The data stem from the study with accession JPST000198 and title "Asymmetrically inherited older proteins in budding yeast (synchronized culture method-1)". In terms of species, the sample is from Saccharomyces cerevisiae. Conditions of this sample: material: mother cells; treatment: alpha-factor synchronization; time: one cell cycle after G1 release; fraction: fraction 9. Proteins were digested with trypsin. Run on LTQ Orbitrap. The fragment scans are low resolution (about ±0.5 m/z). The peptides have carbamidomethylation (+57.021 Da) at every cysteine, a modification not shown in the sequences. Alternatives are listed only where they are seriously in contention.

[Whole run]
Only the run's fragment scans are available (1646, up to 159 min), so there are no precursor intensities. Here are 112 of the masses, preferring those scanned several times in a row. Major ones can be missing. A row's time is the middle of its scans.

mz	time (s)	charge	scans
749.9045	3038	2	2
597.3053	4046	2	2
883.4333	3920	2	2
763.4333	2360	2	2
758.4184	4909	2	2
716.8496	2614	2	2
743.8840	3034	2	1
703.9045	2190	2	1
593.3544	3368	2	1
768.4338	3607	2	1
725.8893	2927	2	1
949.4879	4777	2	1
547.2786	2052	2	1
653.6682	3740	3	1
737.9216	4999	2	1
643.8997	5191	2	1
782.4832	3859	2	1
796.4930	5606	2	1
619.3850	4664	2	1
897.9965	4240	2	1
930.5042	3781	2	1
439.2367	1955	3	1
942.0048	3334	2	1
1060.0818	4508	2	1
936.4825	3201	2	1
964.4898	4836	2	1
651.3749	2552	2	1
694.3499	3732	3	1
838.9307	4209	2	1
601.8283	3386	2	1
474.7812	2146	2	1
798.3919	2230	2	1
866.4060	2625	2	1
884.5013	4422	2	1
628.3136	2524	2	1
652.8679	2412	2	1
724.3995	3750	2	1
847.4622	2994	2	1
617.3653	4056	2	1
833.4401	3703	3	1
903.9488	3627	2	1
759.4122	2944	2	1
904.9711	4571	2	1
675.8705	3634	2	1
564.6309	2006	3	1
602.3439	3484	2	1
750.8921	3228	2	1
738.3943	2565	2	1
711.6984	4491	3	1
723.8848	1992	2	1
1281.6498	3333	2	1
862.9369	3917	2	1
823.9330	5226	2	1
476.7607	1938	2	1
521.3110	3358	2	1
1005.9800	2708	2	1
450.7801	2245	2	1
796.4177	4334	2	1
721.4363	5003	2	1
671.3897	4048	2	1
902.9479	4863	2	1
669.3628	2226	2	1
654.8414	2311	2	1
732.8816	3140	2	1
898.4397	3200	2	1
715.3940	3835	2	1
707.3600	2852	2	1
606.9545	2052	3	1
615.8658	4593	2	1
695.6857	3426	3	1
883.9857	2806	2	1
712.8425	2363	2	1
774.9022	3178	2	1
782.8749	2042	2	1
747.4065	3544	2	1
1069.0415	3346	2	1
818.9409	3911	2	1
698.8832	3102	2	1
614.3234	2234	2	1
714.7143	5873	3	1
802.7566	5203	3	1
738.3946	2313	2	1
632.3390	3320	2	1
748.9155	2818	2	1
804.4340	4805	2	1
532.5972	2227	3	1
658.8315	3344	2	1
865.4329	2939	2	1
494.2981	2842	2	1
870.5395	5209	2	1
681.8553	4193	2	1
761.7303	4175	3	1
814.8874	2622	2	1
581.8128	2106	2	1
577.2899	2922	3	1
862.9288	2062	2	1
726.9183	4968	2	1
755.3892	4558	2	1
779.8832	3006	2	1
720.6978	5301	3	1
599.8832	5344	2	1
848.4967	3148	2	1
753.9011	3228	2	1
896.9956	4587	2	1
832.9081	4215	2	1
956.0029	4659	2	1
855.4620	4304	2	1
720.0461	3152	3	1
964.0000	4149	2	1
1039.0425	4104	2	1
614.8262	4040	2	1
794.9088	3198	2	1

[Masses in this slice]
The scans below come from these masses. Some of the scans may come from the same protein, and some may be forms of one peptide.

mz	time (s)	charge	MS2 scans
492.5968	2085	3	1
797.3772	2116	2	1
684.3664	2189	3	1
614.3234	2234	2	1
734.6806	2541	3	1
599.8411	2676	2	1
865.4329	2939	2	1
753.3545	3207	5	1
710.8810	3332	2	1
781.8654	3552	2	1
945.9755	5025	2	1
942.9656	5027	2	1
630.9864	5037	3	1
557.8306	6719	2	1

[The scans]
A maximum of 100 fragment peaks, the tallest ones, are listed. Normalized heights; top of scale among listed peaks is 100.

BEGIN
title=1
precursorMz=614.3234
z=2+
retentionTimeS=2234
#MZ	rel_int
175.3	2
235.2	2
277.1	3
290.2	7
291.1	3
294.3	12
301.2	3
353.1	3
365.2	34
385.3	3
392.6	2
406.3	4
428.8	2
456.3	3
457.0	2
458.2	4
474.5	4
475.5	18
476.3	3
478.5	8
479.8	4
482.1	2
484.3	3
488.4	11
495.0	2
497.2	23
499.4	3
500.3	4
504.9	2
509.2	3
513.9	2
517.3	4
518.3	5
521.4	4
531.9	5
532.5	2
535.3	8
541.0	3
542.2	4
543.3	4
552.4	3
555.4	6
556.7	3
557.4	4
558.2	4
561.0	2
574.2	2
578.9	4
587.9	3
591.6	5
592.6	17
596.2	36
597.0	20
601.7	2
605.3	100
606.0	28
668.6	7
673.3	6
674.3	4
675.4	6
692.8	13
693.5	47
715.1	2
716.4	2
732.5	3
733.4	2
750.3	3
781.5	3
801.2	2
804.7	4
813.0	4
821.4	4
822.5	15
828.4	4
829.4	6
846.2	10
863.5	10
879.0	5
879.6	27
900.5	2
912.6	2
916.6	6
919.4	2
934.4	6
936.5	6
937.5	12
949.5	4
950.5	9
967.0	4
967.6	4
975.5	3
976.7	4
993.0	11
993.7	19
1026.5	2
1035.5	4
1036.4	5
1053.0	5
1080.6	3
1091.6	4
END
Matched peaks: b2 235.2, y2 294.3, y3 365.2, b4 406.3, y4 478.5, y9-H2O(2+) 488.4, y9(2+) 497.2, b5-H2O 517.3, b5-NH3 518.3, b5 535.3, y5 592.6, precursor-H2O(2+) 605.3, y6 693.5, b7 750.3, y7 822.5, b8 863.5, y8 879.6, b9-H2O 916.6, y9 993.7, y10 1080.6
Ranked matches:
1) FSNGETNIALR[Label:13C(6)]	99%

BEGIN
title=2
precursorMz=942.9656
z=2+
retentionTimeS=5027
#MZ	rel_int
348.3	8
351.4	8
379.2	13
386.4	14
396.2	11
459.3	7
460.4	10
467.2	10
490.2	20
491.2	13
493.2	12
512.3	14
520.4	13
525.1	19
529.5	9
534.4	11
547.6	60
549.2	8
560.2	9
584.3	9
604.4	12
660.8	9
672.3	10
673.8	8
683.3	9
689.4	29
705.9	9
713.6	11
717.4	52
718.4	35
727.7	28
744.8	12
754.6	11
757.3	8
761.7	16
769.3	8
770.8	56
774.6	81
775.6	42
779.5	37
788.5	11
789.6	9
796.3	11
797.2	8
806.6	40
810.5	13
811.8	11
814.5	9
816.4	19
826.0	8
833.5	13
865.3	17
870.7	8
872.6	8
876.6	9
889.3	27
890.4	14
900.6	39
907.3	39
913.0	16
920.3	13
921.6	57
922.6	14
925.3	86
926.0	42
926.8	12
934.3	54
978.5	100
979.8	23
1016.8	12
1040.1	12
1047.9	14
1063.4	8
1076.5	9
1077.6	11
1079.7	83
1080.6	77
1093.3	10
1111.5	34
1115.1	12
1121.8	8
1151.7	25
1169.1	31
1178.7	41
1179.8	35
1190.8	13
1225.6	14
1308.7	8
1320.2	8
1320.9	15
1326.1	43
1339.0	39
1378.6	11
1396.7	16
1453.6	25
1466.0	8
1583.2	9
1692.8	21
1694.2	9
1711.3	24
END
Matched peaks: y10(2+) or y4 490.2, y5-H2O 529.5, y5 547.6, b6 560.2, b7-H2O 689.4, y7 717.4, y14(2+) 727.7, y8-NH3 757.3, y8 774.6, y8 M+1 775.6, b8-H2O 788.5, b8 806.6, b9 907.3, y9 921.6, y9 M+1 922.6, precursor-H2O(2+) 934.3, y10 978.5, y11 1079.7, b11 1111.5, b12-NH3 1151.7, y12 1178.7, y12 M+1 1179.8, b13 1225.6, y13-NH3 1308.7, y13 1326.1
Ranked matches:
1) SSEGAQFVTGFGGIGAMLR	99%

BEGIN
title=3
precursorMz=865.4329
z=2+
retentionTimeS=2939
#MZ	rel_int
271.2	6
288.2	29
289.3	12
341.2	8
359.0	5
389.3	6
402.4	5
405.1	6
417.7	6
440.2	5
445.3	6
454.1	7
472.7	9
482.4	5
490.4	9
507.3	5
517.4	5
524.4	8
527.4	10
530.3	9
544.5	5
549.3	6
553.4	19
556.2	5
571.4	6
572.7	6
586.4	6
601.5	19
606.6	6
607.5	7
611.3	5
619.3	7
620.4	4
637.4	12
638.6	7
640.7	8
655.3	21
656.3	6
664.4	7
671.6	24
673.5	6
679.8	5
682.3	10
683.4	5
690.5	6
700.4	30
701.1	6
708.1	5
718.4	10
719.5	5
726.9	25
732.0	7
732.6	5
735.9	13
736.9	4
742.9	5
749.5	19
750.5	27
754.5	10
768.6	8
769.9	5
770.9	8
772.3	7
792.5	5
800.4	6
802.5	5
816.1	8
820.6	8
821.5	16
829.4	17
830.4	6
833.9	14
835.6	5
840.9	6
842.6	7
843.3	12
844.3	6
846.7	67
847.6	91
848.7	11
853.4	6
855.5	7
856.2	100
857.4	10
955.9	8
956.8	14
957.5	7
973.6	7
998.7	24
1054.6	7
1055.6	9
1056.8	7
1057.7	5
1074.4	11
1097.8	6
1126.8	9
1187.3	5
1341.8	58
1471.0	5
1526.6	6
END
Matched peaks: y3 341.2, b3 389.3, y4 440.2, y5 527.4, y6-H2O 637.4, y6 655.3, y6 M+1 656.3, y12(2+) 671.6, y13(2+) 735.9, y7-H2O 750.5, y7 768.6, y14(2+) 816.1, b7-H2O 843.3, b7-H2O M+1 844.3, precursor-H2O(2+) 856.2, y9 998.7, y12 1341.8, y13 1471.0
Ranked matches:
1) VCEPFVETIQSVHGK	99%

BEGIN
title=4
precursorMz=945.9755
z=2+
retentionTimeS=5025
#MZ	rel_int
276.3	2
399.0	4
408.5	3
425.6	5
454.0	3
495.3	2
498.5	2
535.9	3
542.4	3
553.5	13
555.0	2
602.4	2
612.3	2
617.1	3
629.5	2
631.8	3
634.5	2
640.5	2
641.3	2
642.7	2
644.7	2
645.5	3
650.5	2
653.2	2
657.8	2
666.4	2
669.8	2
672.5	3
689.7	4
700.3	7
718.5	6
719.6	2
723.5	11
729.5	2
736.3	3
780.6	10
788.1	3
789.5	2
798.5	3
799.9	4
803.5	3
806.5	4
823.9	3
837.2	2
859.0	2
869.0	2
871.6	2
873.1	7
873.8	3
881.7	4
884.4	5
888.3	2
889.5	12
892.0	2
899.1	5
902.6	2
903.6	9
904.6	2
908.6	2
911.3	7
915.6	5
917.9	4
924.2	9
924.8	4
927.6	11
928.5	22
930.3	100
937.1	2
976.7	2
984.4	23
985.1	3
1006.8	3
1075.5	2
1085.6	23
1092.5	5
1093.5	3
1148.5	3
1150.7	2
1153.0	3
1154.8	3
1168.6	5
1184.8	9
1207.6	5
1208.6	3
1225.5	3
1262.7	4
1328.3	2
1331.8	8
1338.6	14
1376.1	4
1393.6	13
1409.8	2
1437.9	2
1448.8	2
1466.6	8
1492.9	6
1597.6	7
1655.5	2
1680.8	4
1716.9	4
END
Compared with scan 2, this peptide measures about 6.02 Da heavier. The peaks in common include scan 2's b8 and b13. Moved by the same mass: scan 2's y5 to 553.5, y7 to 723.5, y8 to 780.6, y9 to 927.6, y10 to 984.4.
Matched peaks: b6-H2O 542.4, y5 553.5, y7 723.5, y8 780.6, b8-NH3 789.5, b8 806.5, b9-H2O 889.5, y18(2+) 902.6, y9 927.6, y10 984.4, y11 1085.6, b12 1168.6, y12 1184.8, b13-H2O 1207.6, b13 1225.5, y13 1331.8, b14 1338.6, b16-H2O 1448.8, b16 1466.6, b17 1597.6, y17 1716.9
Ranked matches:
1) SSEGAQFVTGFGGIGAMLR[Label:13C(6)]	99%

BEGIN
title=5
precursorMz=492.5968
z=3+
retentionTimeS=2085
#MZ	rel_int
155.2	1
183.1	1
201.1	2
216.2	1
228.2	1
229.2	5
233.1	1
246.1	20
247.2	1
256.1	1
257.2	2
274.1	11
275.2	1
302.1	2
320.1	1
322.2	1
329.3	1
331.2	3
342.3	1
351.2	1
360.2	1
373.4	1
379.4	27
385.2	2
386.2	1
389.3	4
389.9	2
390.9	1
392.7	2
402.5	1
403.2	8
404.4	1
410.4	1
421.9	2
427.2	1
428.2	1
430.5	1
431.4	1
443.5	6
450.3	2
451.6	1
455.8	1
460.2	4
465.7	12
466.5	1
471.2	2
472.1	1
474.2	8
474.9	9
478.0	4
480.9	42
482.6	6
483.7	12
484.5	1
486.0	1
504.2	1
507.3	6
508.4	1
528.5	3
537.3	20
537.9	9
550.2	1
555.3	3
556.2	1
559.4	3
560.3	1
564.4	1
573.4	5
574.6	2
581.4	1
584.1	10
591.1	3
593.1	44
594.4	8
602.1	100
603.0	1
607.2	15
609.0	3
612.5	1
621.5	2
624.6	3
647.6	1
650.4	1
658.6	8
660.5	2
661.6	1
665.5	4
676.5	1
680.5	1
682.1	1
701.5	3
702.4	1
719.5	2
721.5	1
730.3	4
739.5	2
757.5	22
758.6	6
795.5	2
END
Matched peaks: a2 246.1, b2 274.1, y3 331.2, y7(2+) 379.4, b3-H2O 385.2, b3 403.2, b3 M+1 404.4, y8(2+) 443.5, y4 460.2, y10(2+) 537.3, y5 559.4, y5 M+1 560.3, b5 591.1, y11-H2O(2+) 593.1, y11(2+) 602.1, b11(2+) 609.0, y12(2+) 658.6, y6 660.5, y6 M+1 661.6, b12(2+) 665.5, y7-H2O 739.5, y7 757.5, y7 M+1 758.6
Ranked matches:
1) CLETSKPTVEALK	99%

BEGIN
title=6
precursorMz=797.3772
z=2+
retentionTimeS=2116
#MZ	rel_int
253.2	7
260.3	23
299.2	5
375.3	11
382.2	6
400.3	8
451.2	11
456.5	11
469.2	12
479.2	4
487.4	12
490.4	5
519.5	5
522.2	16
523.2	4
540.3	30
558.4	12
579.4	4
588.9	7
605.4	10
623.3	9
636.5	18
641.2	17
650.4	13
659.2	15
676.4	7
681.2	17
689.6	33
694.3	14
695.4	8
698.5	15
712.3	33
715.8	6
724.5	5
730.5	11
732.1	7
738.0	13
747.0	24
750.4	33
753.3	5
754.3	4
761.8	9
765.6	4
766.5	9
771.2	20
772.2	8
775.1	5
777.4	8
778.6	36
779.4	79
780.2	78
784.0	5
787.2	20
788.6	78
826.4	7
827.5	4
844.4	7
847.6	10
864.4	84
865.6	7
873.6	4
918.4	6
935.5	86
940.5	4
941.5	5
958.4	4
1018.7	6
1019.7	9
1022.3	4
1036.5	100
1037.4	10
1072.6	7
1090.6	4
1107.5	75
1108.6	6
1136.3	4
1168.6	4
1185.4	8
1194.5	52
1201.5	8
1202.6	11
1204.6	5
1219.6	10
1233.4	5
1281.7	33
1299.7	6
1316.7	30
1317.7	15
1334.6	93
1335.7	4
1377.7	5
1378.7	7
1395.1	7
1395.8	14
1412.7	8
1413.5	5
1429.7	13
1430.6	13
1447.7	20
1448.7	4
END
Matched peaks: y2 260.3, y3 375.3, b4-H2O 382.2, b4 400.3, b5-H2O 469.2, b5 487.4, y4 522.2, y4 M+1 523.2, b6-H2O 540.3, b6 558.4, y5 636.5, b7-H2O or y12(2+) 641.2, b7 659.2, y13(2+) 698.5, b8-H2O 712.3, b8 730.5, y14-H2O(2+) 738.0, y14(2+) 747.0, y6 750.4, precursor-H2O(2+) 788.6, b9-H2O 826.4, b9 844.4, y7 864.4, y8-NH3 918.4, y8 935.5, b10-H2O 940.5, b10-NH3 941.5, b10 958.4, y9 1036.5, y9 M+1 1037.4, b11 1072.6, y10-NH3 1090.6, y10 1107.5, y10 M+1 1108.6, y11 1194.5, b12-H2O 1201.5, b12-NH3 1202.6, b12 1219.6, y12 1281.7, b13 1334.6, b13 M+1 1335.7, y13-H2O 1377.7, y13-NH3 1378.7, y13 1395.8, b14-H2O 1429.7, b14 1447.7, b14 M+1 1448.7
Ranked matches:
1) TPNSSATANNNFDIK	99%

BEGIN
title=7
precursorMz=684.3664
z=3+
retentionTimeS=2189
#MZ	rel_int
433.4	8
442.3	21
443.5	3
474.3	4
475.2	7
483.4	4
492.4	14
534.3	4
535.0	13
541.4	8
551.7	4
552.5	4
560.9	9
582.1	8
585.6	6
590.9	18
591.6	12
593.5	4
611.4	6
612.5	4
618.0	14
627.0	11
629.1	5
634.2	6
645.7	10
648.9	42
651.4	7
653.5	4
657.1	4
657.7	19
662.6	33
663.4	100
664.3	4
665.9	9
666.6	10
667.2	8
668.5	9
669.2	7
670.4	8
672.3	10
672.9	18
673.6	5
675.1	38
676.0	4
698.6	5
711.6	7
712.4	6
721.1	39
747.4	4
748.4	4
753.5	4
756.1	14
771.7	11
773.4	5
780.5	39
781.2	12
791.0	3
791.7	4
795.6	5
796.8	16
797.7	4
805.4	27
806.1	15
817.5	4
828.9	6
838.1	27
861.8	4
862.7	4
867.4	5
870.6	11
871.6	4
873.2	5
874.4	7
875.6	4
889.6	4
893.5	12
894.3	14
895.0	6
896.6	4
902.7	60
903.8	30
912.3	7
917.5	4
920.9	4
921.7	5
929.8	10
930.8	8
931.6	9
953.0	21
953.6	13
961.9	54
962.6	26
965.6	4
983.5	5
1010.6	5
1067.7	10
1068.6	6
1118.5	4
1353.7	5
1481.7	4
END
Matched peaks: b5-H2O 442.3, b5-H2O M+1 443.5, y4 474.3, b12(2+) 560.9, b14-H2O(2+) 665.9, b14(2+) 675.1, b16-H2O(2+) 780.5, y15(2+) 796.8, y16-H2O(2+) 838.1, b10 893.5, b18(2+) 902.7, y8 931.6, b19(2+) 953.0
Ranked matches:
1) ASSITSGTSTINDLQTLITK	90%

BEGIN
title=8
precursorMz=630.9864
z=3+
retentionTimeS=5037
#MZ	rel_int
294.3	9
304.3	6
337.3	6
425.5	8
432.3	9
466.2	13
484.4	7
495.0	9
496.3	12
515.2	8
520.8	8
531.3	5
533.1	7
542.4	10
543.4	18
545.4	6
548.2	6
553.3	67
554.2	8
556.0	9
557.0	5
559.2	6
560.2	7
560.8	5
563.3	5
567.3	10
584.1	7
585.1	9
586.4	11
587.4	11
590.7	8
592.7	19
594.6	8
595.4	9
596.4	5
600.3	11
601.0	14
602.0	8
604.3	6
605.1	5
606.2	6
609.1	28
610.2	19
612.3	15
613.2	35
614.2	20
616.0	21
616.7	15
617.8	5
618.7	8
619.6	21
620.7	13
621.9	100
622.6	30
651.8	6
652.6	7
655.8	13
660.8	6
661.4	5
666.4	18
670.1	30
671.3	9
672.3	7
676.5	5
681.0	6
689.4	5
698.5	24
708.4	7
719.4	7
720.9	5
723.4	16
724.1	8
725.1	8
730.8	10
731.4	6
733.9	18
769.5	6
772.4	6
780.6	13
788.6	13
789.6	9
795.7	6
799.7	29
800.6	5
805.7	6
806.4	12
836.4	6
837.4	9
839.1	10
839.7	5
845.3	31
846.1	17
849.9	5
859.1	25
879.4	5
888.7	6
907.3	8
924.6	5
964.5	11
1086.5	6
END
The same neutral mass as scan 4, in a different charge state and at about the same time. The peaks in common include scan 4's b8, y5, y7 and y8.
Matched peaks: y2 294.3, y3 425.5, b5 432.3, y4 496.3, y11(2+) 543.4, y5 553.3, y5 M+1 554.2, b6 560.2, b12(2+) 585.1, b13(2+) 613.2, y6 or y13(2+) 666.4, b14(2+) 670.1, b15(2+) 698.5, y7 723.4, y14(2+) 730.8, b16(2+) 733.9, y8 780.6, b17(2+) 799.7, b8 806.4, y17(2+) 859.1, b9 907.3, b10 964.5
Ranked matches:
1) SSEGAQFVTGFGGIGAMLR[Label:13C(6)]	99%

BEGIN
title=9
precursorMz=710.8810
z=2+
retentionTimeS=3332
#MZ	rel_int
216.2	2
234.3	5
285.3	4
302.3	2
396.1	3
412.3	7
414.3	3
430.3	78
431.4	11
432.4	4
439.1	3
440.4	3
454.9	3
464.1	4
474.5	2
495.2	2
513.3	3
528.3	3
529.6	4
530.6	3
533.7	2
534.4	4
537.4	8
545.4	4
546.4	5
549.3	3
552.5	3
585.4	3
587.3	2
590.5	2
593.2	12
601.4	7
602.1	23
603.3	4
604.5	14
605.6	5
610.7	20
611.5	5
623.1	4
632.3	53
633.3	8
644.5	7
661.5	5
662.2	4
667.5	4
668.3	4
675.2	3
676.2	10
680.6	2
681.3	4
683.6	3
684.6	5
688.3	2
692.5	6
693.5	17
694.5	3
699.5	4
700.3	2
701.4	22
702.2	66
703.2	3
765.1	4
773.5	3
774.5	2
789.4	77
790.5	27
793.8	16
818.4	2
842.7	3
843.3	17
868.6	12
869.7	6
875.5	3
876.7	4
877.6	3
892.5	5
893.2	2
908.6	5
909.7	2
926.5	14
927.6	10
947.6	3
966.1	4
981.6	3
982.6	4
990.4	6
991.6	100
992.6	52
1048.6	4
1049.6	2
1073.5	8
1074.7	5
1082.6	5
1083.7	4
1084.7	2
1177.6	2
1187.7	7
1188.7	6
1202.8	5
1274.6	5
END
Matched peaks: nothing assigned
Ranked matches: unknown

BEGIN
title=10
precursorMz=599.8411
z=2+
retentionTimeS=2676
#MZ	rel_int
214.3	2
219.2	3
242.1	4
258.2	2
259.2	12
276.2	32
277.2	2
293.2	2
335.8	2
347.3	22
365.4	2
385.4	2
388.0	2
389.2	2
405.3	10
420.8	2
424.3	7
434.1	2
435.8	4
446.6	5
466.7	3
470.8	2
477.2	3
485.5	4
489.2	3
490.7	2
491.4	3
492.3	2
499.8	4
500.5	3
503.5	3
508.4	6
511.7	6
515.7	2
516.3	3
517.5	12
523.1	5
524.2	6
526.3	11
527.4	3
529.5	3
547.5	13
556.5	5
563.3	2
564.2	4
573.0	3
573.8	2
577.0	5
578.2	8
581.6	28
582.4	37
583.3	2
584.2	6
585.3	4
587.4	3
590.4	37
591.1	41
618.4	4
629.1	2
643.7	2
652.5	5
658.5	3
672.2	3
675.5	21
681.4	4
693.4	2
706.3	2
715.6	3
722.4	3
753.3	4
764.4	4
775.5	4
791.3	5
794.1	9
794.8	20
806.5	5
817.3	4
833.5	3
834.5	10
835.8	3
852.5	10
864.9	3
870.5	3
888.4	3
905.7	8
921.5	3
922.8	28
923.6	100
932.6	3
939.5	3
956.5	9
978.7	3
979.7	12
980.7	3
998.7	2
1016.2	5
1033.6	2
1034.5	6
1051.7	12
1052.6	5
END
Matched peaks: b2-H2O 258.2, b2-NH3 259.2, b2 276.2, b3 405.3, y9-H2O(2+) 517.5, y9(2+) 526.3, precursor-H2O(2+) 591.1, y6 681.4, y8 923.6, y9-H2O 1033.6, y9 1051.7, y9 M+1 1052.6
Ranked matches:
1) FQELQTVSIK[Label:13C(6)]	90%

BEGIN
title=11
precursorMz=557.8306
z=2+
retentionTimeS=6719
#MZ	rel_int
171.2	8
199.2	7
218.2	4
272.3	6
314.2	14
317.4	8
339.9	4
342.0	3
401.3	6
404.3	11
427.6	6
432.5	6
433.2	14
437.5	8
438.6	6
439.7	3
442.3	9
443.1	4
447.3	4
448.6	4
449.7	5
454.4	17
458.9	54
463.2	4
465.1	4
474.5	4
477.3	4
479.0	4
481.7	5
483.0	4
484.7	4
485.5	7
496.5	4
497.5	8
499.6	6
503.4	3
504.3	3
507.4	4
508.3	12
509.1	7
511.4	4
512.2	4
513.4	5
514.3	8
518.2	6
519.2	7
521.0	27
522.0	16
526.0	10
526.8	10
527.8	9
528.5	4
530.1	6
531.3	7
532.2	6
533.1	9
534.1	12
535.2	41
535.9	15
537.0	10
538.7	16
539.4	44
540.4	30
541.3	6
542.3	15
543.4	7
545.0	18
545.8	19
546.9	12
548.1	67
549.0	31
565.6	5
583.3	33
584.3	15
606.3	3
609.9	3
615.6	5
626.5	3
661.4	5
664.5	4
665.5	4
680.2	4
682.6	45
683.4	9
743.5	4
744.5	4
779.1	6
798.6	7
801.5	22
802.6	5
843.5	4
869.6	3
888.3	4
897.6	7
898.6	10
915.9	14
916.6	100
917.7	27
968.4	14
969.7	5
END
Matched peaks: a2 171.2, b2 199.2, b3 314.2, y4 433.2, y8(2+) 458.9, b5-H2O or y9(2+) 508.3, b6-H2O 664.5, b6 682.6, b6 M+1 683.4, y7 801.5, y7 M+1 802.6, y8-H2O 898.6, y8 916.6, y8 M+1 917.7, b9 968.4
Ranked matches:
1) VVDLVRQASK	95%

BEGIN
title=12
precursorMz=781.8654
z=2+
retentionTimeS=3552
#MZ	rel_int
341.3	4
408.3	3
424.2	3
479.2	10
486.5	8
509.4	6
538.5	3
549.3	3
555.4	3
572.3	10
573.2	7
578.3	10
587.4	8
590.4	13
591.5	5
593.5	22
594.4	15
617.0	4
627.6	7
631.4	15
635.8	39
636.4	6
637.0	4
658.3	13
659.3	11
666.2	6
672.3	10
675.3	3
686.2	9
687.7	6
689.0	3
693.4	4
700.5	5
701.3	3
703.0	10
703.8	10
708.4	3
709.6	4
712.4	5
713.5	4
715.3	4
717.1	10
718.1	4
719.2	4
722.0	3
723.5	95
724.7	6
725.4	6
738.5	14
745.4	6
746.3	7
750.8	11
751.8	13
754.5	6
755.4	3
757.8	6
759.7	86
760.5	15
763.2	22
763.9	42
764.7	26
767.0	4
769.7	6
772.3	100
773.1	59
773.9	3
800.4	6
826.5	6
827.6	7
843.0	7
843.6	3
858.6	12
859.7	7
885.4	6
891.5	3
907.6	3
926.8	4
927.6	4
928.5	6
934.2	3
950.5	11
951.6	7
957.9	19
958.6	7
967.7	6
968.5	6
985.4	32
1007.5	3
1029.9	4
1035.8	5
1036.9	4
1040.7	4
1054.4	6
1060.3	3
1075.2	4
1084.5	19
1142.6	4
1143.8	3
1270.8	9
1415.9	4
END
Matched peaks: y3 408.3, b3 479.2, y4 509.4, b4 578.3, y10(2+) 635.8, y5 672.3, b6-H2O 745.4, b6-NH3 746.3, b6 763.2, y6 800.4, b7 891.5, y7 928.5, y8-NH3 968.5, y8 985.4, b8 1054.4, y9 1084.5, y10 1270.8
Ranked matches:
1) YEWVGQQYTNFK	99%

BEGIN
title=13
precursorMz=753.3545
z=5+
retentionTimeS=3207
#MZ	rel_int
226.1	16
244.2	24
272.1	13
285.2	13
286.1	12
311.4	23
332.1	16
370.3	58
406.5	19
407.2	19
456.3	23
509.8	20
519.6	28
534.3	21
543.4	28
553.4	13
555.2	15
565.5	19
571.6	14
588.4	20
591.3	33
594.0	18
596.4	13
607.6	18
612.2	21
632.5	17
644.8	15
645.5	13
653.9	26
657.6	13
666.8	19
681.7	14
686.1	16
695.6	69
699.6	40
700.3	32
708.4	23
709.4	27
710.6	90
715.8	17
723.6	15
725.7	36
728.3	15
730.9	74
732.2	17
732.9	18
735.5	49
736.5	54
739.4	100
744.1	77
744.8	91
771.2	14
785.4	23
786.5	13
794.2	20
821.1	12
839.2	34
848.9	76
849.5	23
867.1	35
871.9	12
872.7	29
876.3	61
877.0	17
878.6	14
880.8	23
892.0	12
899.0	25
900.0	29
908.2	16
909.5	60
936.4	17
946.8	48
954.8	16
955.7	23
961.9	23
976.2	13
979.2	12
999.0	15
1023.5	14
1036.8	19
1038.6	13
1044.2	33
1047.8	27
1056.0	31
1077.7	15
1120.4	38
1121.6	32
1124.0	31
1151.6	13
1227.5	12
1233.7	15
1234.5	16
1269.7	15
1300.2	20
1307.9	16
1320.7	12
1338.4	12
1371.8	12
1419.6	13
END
Matched peaks: b2-H2O 226.1, b2 244.2, y6(2+) 370.3, y4 or b9(2+) 543.4, y6 739.4, b13(2+) 785.4, y22(3+) 839.2, b24(3+) 909.5, b25(3+) 946.8, y8 1038.6, y27(3+) 1044.2, y9 1151.6, y11-NH3 1320.7, b25(2+) 1419.6
Ranked matches:
1) DKEPYSTYTYHSPRPGDDSTQEGILWPVHCVK	90%

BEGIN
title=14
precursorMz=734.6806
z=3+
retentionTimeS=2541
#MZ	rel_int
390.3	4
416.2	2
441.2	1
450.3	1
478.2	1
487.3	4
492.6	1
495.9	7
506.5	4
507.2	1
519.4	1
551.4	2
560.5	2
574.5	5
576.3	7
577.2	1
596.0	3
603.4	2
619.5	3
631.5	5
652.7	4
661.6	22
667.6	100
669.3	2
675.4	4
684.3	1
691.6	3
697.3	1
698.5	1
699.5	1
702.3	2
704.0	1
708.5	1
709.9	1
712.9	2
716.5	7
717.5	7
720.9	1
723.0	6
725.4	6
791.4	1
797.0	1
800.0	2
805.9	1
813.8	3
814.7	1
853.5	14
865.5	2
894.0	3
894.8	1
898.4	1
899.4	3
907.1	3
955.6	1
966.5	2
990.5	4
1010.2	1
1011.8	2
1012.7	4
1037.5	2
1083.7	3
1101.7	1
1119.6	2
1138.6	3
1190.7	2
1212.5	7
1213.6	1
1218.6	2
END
Matched peaks: y4 390.3, y10(2+) 560.5, y6 576.3, y6 M+1 577.2, y11(2+) 596.0, y18-H2O(3+) 661.6, y18(3+) 667.6, b12(2+) 675.4, b14(2+) 813.8, y8 853.5, y16(2+) 894.0, b8 899.4, b16(2+) 907.1, y9 990.5, b9 1012.7, b10 1083.7, y11 1190.7, b11 1212.5, b11 M+1 1213.6
Ranked matches:
1) SDGRPWTVIAEHNYGEGSAR	99%

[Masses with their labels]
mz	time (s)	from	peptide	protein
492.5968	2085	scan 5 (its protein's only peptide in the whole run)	CLETSKPTVEALK	YNL108C (rests on one peptide)
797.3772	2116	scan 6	TPNSSATANNNFDIK	PRS5
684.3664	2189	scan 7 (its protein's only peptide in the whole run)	ASSITSGTSTINDLQTLITK	IVY1 (rests on one peptide)
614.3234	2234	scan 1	FSNGETNIALR[Label:13C(6)]	PRS5
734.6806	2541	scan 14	SDGRPWTVIAEHNYGEGSAR	ACO2
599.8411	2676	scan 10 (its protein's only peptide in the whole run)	FQELQTVSIK[Label:13C(6)]	RPA135 (rests on one peptide)
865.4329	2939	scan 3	VCEPFVETIQSVHGK	ARG5,6
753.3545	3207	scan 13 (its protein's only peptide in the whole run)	DKEPYSTYTYHSPRPGDDSTQEGILWPVHCVK	PNC1 (rests on one peptide)
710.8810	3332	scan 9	unknown	-
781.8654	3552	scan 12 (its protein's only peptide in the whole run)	YEWVGQQYTNFK	RKM1 (rests on one peptide)
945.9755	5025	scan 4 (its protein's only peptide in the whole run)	SSEGAQFVTGFGGIGAMLR[Label:13C(6)]	SUP45 (rests on one peptide)
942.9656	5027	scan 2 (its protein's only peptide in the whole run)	SSEGAQFVTGFGGIGAMLR	SUP45 (rests on one peptide)
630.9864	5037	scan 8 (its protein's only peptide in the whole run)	SSEGAQFVTGFGGIGAMLR[Label:13C(6)]	SUP45 (rests on one peptide)
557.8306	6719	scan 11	VVDLVRQASK	a variant or close relative of ACO2

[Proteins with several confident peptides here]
- Scans 1 and 6: 2 peptides of Ribose-phosphate pyrophosphokinase 5 (PRS5, Q12265). These scans cover residues 37-47 and 165-179 of its 496 residues.
- Scans 11 and 14: 2 peptides of Homocitrate dehydratase, mitochondrial (ACO2, P39533) or of its close relatives.